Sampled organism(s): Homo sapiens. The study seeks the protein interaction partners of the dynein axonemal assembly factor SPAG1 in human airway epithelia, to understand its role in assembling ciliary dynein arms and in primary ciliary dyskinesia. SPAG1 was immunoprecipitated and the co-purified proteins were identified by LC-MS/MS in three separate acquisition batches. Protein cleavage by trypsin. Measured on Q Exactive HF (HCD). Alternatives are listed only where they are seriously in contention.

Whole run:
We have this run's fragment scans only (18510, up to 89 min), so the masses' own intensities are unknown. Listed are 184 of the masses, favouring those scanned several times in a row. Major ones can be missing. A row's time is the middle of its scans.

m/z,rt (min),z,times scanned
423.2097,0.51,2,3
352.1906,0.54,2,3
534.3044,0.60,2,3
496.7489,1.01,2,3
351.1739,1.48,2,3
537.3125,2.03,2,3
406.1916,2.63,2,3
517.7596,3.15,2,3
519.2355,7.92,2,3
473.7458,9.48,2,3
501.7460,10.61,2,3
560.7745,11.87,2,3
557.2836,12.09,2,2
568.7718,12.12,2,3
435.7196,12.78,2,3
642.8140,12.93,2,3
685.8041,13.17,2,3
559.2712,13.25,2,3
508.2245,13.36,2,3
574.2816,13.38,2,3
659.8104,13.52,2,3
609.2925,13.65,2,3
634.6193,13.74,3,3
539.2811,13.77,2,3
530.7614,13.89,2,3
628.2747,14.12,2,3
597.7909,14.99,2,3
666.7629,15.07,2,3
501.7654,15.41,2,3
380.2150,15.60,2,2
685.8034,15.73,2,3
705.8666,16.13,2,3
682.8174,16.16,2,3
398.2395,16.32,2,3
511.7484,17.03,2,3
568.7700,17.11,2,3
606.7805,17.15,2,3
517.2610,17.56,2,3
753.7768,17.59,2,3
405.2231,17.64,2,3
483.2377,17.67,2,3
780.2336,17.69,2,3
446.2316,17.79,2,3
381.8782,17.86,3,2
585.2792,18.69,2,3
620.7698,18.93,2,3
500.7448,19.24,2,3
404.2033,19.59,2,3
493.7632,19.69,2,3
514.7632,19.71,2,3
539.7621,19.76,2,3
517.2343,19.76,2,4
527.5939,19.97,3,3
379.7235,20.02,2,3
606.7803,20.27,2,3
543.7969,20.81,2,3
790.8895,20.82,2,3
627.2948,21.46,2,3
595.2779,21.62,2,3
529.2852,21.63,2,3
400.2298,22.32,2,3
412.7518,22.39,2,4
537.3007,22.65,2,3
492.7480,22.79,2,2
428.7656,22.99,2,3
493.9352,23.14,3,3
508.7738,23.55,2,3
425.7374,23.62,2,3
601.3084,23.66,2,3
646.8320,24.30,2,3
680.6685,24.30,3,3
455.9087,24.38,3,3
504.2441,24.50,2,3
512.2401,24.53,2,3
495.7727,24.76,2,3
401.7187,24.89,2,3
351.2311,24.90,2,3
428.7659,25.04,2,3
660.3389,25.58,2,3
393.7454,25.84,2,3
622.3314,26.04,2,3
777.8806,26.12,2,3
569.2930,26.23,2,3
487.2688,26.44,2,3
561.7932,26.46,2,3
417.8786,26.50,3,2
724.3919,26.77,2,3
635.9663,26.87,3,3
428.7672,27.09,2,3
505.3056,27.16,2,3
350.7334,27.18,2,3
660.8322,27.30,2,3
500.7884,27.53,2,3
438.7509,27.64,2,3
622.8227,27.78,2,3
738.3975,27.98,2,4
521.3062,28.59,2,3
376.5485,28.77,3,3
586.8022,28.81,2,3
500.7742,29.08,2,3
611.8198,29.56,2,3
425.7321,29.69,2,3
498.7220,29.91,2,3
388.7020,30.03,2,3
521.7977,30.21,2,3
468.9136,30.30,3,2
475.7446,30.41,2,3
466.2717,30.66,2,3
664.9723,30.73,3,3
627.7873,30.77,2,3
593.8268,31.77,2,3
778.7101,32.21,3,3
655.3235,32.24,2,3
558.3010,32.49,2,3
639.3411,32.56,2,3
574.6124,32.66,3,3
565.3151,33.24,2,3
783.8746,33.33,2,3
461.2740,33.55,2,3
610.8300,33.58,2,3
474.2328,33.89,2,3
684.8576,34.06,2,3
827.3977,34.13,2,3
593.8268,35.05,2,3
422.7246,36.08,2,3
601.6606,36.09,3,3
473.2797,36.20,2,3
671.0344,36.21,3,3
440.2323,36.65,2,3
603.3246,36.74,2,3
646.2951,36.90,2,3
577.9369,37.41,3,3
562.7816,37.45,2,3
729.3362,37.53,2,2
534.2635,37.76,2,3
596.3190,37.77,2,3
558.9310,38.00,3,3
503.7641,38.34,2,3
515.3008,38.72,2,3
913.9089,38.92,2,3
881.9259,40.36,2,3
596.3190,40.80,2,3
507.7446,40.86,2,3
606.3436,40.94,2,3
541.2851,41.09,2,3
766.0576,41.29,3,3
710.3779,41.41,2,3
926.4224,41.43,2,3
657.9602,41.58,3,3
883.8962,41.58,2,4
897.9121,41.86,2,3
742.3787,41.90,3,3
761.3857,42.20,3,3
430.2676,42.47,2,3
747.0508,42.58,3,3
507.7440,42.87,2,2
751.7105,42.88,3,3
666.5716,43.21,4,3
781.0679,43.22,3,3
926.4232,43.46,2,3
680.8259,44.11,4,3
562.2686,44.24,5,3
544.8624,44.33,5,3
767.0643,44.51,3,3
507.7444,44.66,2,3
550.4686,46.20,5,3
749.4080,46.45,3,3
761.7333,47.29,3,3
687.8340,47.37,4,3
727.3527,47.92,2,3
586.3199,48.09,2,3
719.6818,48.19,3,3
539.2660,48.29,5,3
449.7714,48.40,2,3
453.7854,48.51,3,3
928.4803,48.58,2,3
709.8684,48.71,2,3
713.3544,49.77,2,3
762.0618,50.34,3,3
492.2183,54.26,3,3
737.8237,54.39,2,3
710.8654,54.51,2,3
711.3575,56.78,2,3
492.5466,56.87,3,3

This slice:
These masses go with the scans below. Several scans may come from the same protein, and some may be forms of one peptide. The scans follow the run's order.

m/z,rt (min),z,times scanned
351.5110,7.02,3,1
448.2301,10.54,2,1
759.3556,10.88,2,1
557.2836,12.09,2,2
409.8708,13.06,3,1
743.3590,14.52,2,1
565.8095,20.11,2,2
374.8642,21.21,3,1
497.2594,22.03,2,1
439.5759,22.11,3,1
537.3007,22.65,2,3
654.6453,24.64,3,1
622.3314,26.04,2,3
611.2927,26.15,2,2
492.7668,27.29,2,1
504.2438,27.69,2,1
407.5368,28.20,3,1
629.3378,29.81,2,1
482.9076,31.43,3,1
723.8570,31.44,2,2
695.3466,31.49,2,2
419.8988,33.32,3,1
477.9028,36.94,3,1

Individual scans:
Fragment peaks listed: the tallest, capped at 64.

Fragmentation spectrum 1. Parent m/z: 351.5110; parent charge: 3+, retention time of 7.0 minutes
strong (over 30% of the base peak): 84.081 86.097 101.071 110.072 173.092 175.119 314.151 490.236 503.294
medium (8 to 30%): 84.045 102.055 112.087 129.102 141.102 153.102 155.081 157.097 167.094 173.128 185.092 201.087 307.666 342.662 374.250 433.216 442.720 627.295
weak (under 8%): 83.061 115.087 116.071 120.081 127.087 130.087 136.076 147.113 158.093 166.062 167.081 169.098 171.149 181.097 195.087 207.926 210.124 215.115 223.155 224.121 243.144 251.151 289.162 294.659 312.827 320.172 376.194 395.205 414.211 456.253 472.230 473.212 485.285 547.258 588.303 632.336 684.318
Peptide: APSIH[Carbamidomethyl]GGSGGR
Match confidence: tentative, 40%
Alternative assignments: [Carbamidomethyl]-APSIHGGSGGR, doubtful, 30%; something else, doubtful, 30%
Fragment matches (top candidate):
immonium L/I 86.097
immonium H 110.072
immonium R-NH3 112.087
a2 141.102
y1-NH3 158.093
b2 169.098
y1 175.119
y2-NH3 215.115
y3 289.162
y7^2 342.662
y4 376.194
int SIH[Carbamidomethyl] 395.205
y5 433.216
y9^2 442.720
y6-H2O 472.230
y6-NH3 473.212
y6 490.236
y7 684.318

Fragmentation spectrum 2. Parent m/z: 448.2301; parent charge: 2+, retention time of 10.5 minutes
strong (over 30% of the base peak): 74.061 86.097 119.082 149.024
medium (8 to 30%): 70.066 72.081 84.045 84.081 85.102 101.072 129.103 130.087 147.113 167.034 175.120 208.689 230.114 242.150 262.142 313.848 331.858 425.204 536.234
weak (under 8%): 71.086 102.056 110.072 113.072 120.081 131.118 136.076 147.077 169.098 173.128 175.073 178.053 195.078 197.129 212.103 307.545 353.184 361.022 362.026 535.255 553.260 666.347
Peptide: TQIQYDK
Match confidence: confident, 99%
Fragment matches:
a1 74.061
immonium Q-NH3 84.045
immonium K-NH3 84.081
immonium L/I 86.097
immonium Q 101.072
y1-H2O 129.103
y1-NH3 130.087
immonium Y 136.076
y1 147.113
b2-H2O 212.103
b2 230.114
y2 262.142
y3 425.204
y4-H2O 535.255
y4-NH3 536.234
y4 553.260
y5 666.347

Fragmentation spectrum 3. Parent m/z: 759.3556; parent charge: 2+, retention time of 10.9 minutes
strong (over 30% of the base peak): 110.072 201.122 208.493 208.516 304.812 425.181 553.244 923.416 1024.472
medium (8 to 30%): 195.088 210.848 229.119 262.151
Peptide: EVAGHTEQLQM[Dioxidation]SR
Match confidence: fairly confident, 85%
Alternative assignments: something else, doubtful, 15%
Fragment matches:
immonium H 110.072
int GH 195.088
a2 201.122
b2 229.119
y2 262.151
y3 425.181
y4 553.244
y7 923.416
y8 1024.472

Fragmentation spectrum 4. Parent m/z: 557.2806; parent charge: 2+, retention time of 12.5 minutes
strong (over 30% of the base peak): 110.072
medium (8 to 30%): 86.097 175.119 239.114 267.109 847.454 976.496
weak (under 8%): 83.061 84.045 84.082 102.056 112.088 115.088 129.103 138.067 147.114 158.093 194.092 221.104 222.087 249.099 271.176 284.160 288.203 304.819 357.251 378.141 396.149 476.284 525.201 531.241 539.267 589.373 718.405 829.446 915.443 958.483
Peptide: HEEEISTLR
Match confidence: confident, 99%
Fragment matches:
immonium E-H2O 84.045
immonium L/I 86.097
immonium E 102.056
immonium H 110.072
immonium R-NH3 112.088
y1-NH3 158.093
y1 175.119
a2 239.114
b2-H2O 249.099
b2 267.109
y2-NH3 271.176
y2 288.203
b3-H2O 378.141
b3 396.149
y4 476.284
b4 525.201
y5 589.373
y6 718.405
y7-H2O 829.446
y7 847.454
y8-H2O 958.483
y8 976.496

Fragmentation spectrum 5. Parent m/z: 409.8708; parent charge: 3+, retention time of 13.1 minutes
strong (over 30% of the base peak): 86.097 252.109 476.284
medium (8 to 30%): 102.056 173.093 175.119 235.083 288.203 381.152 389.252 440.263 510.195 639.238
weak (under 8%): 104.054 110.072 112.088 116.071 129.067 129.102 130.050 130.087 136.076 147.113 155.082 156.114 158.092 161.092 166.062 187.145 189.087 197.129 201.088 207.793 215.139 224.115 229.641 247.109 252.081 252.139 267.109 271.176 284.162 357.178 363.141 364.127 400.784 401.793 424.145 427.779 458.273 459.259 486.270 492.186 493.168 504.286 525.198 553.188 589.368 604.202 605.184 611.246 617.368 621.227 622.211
Compared with scan 4, this peptide measures about 114.04 Da heavier. Shared peaks include that scan's y1, y2, y4 and y5. Shifted by that mass: that scan's b2 to 381.152 (b3 here), b3 to 510.195 (b4 here), b4 to 639.238 (b5 here).
Peptide: NHEEEISTLR
Match confidence: confident, 99%
Fragment matches:
immonium L/I 86.097
immonium E 102.056
immonium H 110.072
immonium R-NH3 112.088
y1-NH3 158.092
int ST-CO 161.092
y1 175.119
int TL-CO 187.145
int ST 189.087
int TL-H2O 197.129
int TL 215.139
a2 224.115
y4-H2O^2 229.641
b2-NH3 235.083
b2 252.109
int HE 267.109
y2-NH3 271.176
y2 288.203
b3-H2O 363.141
b3-NH3 364.127
b3 381.152
y3 389.252
y4-H2O 458.273
y4-NH3 459.259
y4 476.284
b4-H2O 492.186
b4-NH3 493.168
b4 510.195
int HEEE 525.198
y5 589.368
a5 611.246
b5-H2O 621.227
b5-NH3 622.211
b5 639.238

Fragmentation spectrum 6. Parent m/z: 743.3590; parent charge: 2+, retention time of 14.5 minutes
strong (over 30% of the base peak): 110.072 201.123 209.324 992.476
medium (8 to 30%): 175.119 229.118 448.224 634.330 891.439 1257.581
Relative to scan 3, this peptide measures about 31.99 Da lighter. The peaks in common include that scan's b2. Shifted by that mass: that scan's y7 to 891.439, y8 to 992.476.
Peptide: EVAGHTEQLQMSR
Match confidence: fairly confident, 90%
Fragment matches:
immonium H 110.072
y1 175.119
a2 201.123
b2 229.118
y5 634.330
y7 891.439
y8 992.476
y11 1257.581

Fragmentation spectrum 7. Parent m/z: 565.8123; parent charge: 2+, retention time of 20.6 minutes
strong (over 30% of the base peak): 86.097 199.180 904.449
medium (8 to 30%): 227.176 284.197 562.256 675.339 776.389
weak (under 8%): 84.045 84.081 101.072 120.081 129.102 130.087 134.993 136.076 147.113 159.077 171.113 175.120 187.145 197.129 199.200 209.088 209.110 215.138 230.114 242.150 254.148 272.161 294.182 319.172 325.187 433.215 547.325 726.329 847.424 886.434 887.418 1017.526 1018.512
Peptide: none found

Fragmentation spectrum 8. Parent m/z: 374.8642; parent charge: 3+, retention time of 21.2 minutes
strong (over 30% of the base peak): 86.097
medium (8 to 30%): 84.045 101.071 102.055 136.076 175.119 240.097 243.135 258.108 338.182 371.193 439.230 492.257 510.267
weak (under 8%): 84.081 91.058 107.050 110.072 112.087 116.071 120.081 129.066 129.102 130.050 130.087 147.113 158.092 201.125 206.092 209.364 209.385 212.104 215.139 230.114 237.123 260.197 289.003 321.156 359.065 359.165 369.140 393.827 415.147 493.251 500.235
Peptide: LEQEIATYR
Match confidence: confident, 99%
Fragment matches:
immonium E-H2O 84.045
immonium L/I 86.097
immonium Q 101.071
immonium E 102.055
immonium R-NH3 112.087
immonium Y 136.076
y1-NH3 158.092
y1 175.119
a2 215.139
int EQ-CO 230.114
int EQ-H2O 240.097
b2 243.135
int EQ 258.108
y2-NH3 321.156
y2 338.182
b3 371.193
y3 439.230
y4-H2O 492.257
b4 500.235
y4 510.267

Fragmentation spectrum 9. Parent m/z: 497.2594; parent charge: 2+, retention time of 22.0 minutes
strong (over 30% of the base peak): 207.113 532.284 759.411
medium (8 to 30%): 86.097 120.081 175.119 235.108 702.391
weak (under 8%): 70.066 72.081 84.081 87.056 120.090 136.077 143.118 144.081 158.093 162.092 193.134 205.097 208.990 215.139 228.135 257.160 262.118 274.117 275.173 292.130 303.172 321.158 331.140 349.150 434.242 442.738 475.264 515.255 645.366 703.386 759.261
Peptide: SFGGLGGGSVR
Match confidence: confident, 99%
Fragment matches:
immonium V 72.081
immonium L/I 86.097
immonium F 120.081
y1-NH3 158.093
y1 175.119
int FG 205.097
a2 207.113
int GGL 228.135
b2 235.108
y2-NH3 257.160
int FGG 262.118
b3-H2O 274.117
b3 292.130
a4 321.158
b4-H2O 331.140
b4 349.150
y5 475.264
y6-NH3 515.255
y6 532.284
y7 645.366
y8 702.391
y9 759.411

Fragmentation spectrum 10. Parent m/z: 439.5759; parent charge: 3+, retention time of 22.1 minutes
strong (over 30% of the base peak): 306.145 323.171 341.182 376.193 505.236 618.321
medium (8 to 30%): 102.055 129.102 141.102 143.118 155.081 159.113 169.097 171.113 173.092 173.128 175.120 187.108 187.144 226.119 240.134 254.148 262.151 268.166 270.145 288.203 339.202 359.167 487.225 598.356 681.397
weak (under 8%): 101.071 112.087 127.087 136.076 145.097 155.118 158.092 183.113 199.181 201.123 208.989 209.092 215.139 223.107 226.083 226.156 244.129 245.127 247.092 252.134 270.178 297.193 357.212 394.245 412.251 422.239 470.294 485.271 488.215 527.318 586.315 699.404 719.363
Peptide: DKILGATIENSR
Match confidence: confident, 99%
Fragment matches:
immonium E 102.055
immonium R-NH3 112.087
y1-NH3 158.092
y1 175.120
b2-H2O 226.119
b2 244.129
y2-NH3 245.127
y2 262.151
b3-H2O 339.202
b3 357.212
y3-NH3 359.167
y3 376.193
b4 470.294
y4-H2O 487.225
y4 505.236
b5 527.318
b6 598.356
y5 618.321
b7-H2O 681.397
b7 699.404
y6 719.363

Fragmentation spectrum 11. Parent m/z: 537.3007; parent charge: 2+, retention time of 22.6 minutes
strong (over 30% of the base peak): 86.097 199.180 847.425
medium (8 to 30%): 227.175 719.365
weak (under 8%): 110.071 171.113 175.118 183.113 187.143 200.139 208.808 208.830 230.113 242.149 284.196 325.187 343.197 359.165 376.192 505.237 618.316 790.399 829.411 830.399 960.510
Compared with scan 10, this peptide measures about 243.12 Da lighter. The peaks in common include that scan's y1, y3, y4, y5 and y6. Moved by the same mass: that scan's b4 to 227.175 (b2 here), b5 to 284.196 (b3 here).
Peptide: ILGATIENSR
Match confidence: confident, 99%
Fragment matches:
immonium L/I 86.097
int LG 171.113
y1 175.118
a2 199.180
b2 227.175
int GAT 230.113
int LGA 242.149
b3 284.196
int LGAT 343.197
y3-NH3 359.165
y3 376.192
y4 505.237
y5 618.316
y6 719.365
y7 790.399
y8-H2O 829.411
y8-NH3 830.399
y8 847.425
y9 960.510

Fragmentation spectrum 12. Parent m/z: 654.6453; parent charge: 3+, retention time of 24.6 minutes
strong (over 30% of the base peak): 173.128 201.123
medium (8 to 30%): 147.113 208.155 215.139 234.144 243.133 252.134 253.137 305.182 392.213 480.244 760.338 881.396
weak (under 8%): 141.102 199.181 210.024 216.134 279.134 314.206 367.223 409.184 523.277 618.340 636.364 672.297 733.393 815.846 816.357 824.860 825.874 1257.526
Peptide: SLLEGQEDH[Carbamidomethyl]YNNLSASK
Match confidence: tentative, 45%
Alternative assignments: SLLEGQE[Carbamidomethyl]DHYNNLSASK, doubtful, 15%; SLLEGQED[Carbamidomethyl]HYNNLSASK, doubtful, 10%; something else, doubtful, 30%
Fragment matches (top candidate):
y1 147.113
a2 173.128
b2 201.123
int LE-CO 215.139
y2-H2O 216.134
y2 234.144
int LE 243.133
y3 305.182
b3 314.206
y4 392.213
b11^2 672.297
y7 733.393
y13^2 760.338
y14-H2O^2 815.846
y14-NH3^2 816.357
y14^2 824.860
y15^2 881.396

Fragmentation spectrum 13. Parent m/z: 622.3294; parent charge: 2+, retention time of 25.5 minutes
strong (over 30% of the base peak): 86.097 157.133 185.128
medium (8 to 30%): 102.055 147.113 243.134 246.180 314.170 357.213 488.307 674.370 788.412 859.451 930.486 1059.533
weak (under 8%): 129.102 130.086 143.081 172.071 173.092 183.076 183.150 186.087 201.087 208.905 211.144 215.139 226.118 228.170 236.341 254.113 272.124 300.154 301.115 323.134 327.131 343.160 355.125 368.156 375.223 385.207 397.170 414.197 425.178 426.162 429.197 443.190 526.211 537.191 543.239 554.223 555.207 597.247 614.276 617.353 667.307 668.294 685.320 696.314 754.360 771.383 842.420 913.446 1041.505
Peptide: ALEAANGELEVK
Match confidence: confident, 99%
Fragment matches:
immonium L/I 86.097
immonium E 102.055
y1-H2O 129.102
y1-NH3 130.086
int AA 143.081
y1 147.113
a2 157.133
int NG 172.071
int EA-CO 173.092
int EA-H2O 183.076
b2 185.128
int AN 186.087
int EA 201.087
int LE-CO 215.139
y2-H2O 228.170
int LE 243.134
y2 246.180
int EAA-H2O 254.113
int EAA 272.124
int GEL 300.154
int NGE 301.115
b3 314.170
y3-H2O 357.213
y3 375.223
b4 385.207
int NGEL 414.197
int GELE 429.197
y4 488.307
y5 617.353
y6 674.370
y7-NH3 771.383
y7 788.412
y8-NH3 842.420
y8 859.451
y9 930.486
y10 1059.533

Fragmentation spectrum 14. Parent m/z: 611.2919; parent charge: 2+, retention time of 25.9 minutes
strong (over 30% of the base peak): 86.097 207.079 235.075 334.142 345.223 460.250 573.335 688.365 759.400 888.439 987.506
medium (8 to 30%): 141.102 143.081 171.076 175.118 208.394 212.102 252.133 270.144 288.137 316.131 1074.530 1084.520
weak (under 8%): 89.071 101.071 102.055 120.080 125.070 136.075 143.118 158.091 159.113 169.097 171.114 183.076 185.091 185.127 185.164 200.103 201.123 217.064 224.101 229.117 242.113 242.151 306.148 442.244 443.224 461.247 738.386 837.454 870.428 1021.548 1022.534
Peptide: M[Oxidation]SVEADIN[Deamidated]GLR
Match confidence: confident, 99%
Fragment matches:
immonium L/I 86.097
immonium E 102.055
int GL-CO 143.118
y1-NH3 158.091
b2-CH4SO 171.076
int GL 171.114
y1 175.118
int VE-CO 201.123
a2 207.079
b2-H2O 217.064
int VE 229.117
b2 235.075
b3-CH4SO 270.144
a3 306.148
b3-H2O 316.131
b3 334.142
y3 345.223
y4-NH3 443.224
y4 460.250
y5 573.335
y6 688.365
y7 759.400
y8-H2O 870.428
y8 888.439
y9 987.506
y10 1074.530

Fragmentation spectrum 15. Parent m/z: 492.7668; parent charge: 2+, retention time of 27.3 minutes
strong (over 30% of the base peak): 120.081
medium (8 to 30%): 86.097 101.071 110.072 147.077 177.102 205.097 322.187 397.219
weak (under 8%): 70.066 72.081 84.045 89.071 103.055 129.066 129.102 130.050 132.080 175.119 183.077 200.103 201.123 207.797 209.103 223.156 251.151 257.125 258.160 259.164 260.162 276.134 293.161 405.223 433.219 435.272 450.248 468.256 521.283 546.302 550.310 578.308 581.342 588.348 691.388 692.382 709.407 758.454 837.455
Peptide: FGAQLAHIQ
Match confidence: confident, 99%
Fragment matches:
immonium Q-NH3 84.045
immonium L/I 86.097
immonium Q 101.071
immonium H 110.072
immonium F 120.081
y1-H2O 129.066
y1-NH3 130.050
y1 147.077
a2 177.102
int AQ 200.103
b2 205.097
int AH 209.103
int HI-CO 223.156
int HI 251.151
int GAQ 257.125
y2 260.162
b3 276.134
int LAH 322.187
y3 397.219
int LAHI 435.272
y4-H2O 450.248
y4 468.256
y5 581.342
y6 709.407
y8 837.455

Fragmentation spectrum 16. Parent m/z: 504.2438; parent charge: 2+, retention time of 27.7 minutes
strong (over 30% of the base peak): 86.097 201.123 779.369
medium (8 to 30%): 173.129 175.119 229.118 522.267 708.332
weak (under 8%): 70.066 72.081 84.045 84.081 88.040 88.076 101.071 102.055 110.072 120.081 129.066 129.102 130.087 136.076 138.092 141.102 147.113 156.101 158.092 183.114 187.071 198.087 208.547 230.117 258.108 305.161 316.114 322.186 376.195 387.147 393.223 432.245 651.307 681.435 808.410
Peptide: DLAGEEAFR
Match confidence: confident, 99%
Fragment matches:
immonium E-H2O 84.045
immonium L/I 86.097
a1 88.040
int AG-CO 101.071
immonium E 102.055
immonium F 120.081
int AG 129.066
y1-NH3 158.092
y1 175.119
int GE 187.071
a2 201.123
b2 229.118
int AGE 258.108
y2-NH3 305.161
int GEE 316.114
y2 322.186
y3-NH3 376.195
y3 393.223
y4 522.267
y5 651.307
y6 708.332
y7 779.369

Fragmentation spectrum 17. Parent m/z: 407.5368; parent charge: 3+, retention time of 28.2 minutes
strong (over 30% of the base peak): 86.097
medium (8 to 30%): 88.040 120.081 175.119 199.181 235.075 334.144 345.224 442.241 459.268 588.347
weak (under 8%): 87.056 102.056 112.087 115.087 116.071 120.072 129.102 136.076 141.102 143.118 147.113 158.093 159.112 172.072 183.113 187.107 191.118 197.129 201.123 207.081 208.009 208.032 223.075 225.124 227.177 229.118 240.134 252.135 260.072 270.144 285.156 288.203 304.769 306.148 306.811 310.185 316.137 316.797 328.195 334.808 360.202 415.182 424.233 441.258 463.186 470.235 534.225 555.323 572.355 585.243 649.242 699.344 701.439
Relative to scan 14, this peptide measures about 0.98 Da lighter. Shared peaks include scan 14's b2, b3, y1 and y3. Shifted by that mass: that scan's y4 to 459.268, y5 to 572.355.
Peptide: M[Oxidation]SVEADINGLR
Match confidence: confident, 99%
Fragment matches:
immonium L/I 86.097
immonium N 87.056
immonium D 88.040
immonium E 102.056
immonium R-NH3 112.087
y1-NH3 158.093
int SV-CO 159.112
int NG 172.072
y1 175.119
int SV 187.107
int VE-CO 201.123
a2 207.081
int VE 229.118
b2 235.075
b3-CH4SO 270.144
int ING 285.156
y2 288.203
a3 306.148
b3-H2O 316.137
y3-NH3 328.195
b3 334.144
y3 345.224
int VEAD 415.182
y4-H2O 441.258
y4-NH3 442.241
y4 459.268
b4 463.186
b5 534.225
y5-NH3 555.323
y5 572.355

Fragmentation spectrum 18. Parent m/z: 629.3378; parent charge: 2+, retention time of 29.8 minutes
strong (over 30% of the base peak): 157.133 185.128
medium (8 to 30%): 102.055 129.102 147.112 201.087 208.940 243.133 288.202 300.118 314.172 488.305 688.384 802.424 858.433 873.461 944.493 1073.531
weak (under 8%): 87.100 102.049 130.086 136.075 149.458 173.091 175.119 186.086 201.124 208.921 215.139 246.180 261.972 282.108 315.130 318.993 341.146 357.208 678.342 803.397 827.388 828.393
Relative to scan 13, this peptide measures about 14.02 Da heavier. The peaks in common include that scan's b2, b3, y1, y2 and y4. Moved by the same mass: scan 13's y6 to 688.384, y7 to 802.424, y8 to 873.461, y9 to 944.493, y10 to 1073.531.
Peptide: ALEAANGE[Methyl]LEVK
Match confidence: fairly confident, 85%
Alternative assignments: something else, doubtful, 15%
Fragment matches:
immonium E 102.055
y1-H2O 129.102
y1-NH3 130.086
y1 147.112
a2 157.133
int EA-CO 173.091
b2 185.128
int AN 186.086
int EA 201.087
int LE-CO 215.139
int LE 243.133
y2 246.180
b3 314.172
int NGE[Methyl] 315.130
y3-H2O 357.208
y4 488.305
y6 688.384
y7 802.424
y8 873.461
y9 944.493
y10 1073.531

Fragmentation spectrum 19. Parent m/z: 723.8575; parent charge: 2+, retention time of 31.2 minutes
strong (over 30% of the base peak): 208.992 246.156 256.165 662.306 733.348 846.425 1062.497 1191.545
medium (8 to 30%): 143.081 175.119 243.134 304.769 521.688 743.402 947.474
Peptide: AALEDTLAE[Carbamidomethyl]TEAR
Match confidence: doubtful, 35%
Alternative assignments: AALEDTLAETE[Carbamidomethyl]AR, doubtful, 35%; something else, doubtful, 30%
Fragment matches (top candidate):
b2 143.081
y1 175.119
int LE 243.134
y2 246.156
b3 256.165
y5 662.306
y6 733.348
y7 846.425
y8 947.474
y9 1062.497
y10 1191.545

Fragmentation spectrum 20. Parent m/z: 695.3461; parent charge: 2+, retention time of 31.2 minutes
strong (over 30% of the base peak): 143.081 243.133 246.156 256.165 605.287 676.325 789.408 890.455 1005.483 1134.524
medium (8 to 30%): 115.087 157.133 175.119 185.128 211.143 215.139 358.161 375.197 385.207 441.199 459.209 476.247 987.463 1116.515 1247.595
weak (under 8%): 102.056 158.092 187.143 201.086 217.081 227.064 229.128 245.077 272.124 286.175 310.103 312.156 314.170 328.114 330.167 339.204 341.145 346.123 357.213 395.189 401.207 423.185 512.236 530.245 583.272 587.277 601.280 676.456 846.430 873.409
Peptide: AALEDTLAETEAR
Match confidence: confident, 99%
Fragment matches:
immonium E 102.056
a2 115.087
b2 143.081
int AL-CO 157.133
y1-NH3 158.092
y1 175.119
int AL 185.128
int TL-CO 187.143
int AE 201.086
int TL 215.139
int DT 217.081
int ED-H2O 227.064
y2-NH3 229.128
int LE 243.133
int ED 245.077
y2 246.156
b3 256.165
int TLA 286.175
int DTL-H2O 312.156
int ALE 314.170
int EDT-H2O 328.114
int DTL 330.167
int EDT 346.123
a4 357.213
int LED 358.161
y3 375.197
b4 385.207
int LEDT 459.209
y4 476.247
b6-H2O 583.272
y5-H2O 587.277
b6 601.280
y5 605.287
y6 676.325
y7 789.408
y8 890.455
y9-H2O 987.463
y9 1005.483
y10-H2O 1116.515
y10 1134.524

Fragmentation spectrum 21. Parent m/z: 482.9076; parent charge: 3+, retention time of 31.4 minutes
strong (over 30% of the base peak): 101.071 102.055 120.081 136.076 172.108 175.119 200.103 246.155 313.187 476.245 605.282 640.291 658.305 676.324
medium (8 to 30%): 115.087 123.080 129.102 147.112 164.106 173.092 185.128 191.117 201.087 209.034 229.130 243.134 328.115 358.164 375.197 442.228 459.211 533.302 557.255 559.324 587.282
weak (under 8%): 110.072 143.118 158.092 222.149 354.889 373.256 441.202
Relative to scan 20, the neutral mass is about 57.02 Da heavier. Shared peaks include scan 20's y1, y2, y3, y4, y5 and y6. Moved by the same mass: that scan's b2 to 200.103, b3 to 313.187, b4 to 442.228, b6 to 658.305.
Peptide: [Carbamidomethyl]-AALEDTLAETEAR
Match confidence: leaning, 75%
Alternative assignments: something else, doubtful, 25%
Fragment matches:
a1 101.071
immonium E 102.055
y1-NH3 158.092
a2 172.108
int AE-CO 173.092
y1 175.119
int AL 185.128
b2 200.103
int AE 201.087
y2-NH3 229.130
int LE 243.134
y2 246.155
b3 313.187
y3 375.197
b4 442.228
int LEDT 459.211
y4 476.245
b5 557.255
y5-H2O 587.282
y5 605.282
b6-H2O 640.291
b6 658.305
y6 676.324

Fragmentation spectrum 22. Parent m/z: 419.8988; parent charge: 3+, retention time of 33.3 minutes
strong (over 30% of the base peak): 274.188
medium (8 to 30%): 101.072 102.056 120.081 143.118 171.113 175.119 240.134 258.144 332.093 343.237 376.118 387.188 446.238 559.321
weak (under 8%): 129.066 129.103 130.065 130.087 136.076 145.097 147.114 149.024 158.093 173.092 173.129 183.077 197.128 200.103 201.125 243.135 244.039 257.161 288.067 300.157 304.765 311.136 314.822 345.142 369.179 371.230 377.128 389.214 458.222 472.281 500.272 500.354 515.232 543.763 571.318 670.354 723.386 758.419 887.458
Peptide: ISGIEAQLGDVR
Match confidence: confident, 99%
Fragment matches:
immonium Q 101.072
immonium E 102.056
int GI-CO 143.118
y1-NH3 158.093
int GI 171.113
a2 173.129
y1 175.119
int AQ 200.103
b2 201.125
b3-H2O 240.134
int IE 243.135
y2-NH3 257.161
b3 258.144
y2 274.188
int GIE 300.157
a4 343.237
b4 371.230
int SGIE 387.188
y3 389.214
y4 446.238
a5 472.281
b5 500.272
y5 559.321
b6 571.318
y6-NH3 670.354
y7 758.419
y8 887.458

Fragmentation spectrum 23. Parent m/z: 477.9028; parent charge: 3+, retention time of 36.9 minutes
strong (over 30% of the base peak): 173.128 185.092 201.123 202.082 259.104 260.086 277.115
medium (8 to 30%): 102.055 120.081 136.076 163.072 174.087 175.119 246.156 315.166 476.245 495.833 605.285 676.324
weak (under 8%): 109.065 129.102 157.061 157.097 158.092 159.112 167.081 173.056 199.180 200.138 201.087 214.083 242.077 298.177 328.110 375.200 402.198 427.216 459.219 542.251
Against scan 20, this peptide measures about 42.01 Da heavier. Recurring here: that scan's y1, y2, y3, y4, y5 and y6. Moved by the same mass: that scan's b2 to 185.092, b3 to 298.177, b4 to 427.216.
Peptide: [Acetyl]-AALEDTLAETEAR
Match confidence: fairly confident, 85%
Alternative assignments: something else, doubtful, 15%
Fragment matches:
immonium E 102.055
a2 157.097
y1-NH3 158.092
b2-H2O 167.081
y1 175.119
b2 185.092
y2 246.156
b3 298.177
y3 375.200
b4 427.216
y4-NH3 459.219
y4 476.245
b5 542.251
y5 605.285
y6 676.324

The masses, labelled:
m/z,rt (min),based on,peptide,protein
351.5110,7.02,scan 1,APSIH[Carbamidomethyl]GGSGGR (only a guess),"KRT19 (or a close relative), if the peptide is right"
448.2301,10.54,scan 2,TQIQYDK,TRIM5
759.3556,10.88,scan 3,EVAGHTEQLQM[Dioxidation]SR,KRT19 (or a close relative)
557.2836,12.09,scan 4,HEEEISTLR,KRT19 (or a close relative)
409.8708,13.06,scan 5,NHEEEISTLR,KRT19 (or a close relative)
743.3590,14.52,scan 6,EVAGHTEQLQMSR,KRT19 (or a close relative)
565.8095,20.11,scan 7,not assigned,-
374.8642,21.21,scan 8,LEQEIATYR,KRT19 (or a close relative)
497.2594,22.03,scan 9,SFGGLGGGSVR,KRT19 (or a close relative)
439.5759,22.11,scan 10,DKILGATIENSR,KRT19 (or a close relative)
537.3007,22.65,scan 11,ILGATIENSR,KRT19 (or a close relative)
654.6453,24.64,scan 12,SLLEGQEDH[Carbamidomethyl]YNNLSASK (only a guess),"KRT19 (or a close relative), if the peptide is right"
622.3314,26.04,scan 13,ALEAANGELEVK,KRT19 (or a close relative)
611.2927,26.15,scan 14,M[Oxidation]SVEADIN[Deamidated]GLR,KRT19 (or a close relative)
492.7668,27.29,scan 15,FGAQLAHIQ,KRT19 (or a close relative)
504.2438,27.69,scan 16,DLAGEEAFR,ZNF185
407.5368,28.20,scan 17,M[Oxidation]SVEADINGLR,KRT19 (or a close relative)
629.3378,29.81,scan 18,ALEAANGE[Methyl]LEVK,KRT19 (or a close relative)
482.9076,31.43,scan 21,[Carbamidomethyl]-AALEDTLAETEAR (uncertain),"KRT19 (or a close relative), if the peptide is right"
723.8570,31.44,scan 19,AALEDTLAE[Carbamidomethyl]TEAR (only a guess),"KRT19 (or a close relative), if the peptide is right"
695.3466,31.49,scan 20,AALEDTLAETEAR,KRT19 (or a close relative)
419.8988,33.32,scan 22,ISGIEAQLGDVR,KRT19 (or a close relative)
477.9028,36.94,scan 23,[Acetyl]-AALEDTLAETEAR,KRT19 (or a close relative)

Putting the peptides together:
- Scans 3, 4, 5, 6, 8, 9, 10, 11, 13, 14, 15, 17, 18, 20, 22 and 23: 12 peptides of Keratin, type I cytoskeletal 19 (KRT19, P08727). These scans cover residues 14-24, 100-111, 139-150, 177-187, 217-226, 281-293, 318-339, 342-353 and 373-381 of its 400 residues. 2 of the peptides could also come from a close relative. Scans 1, 12, 19 and 21 may belong here too.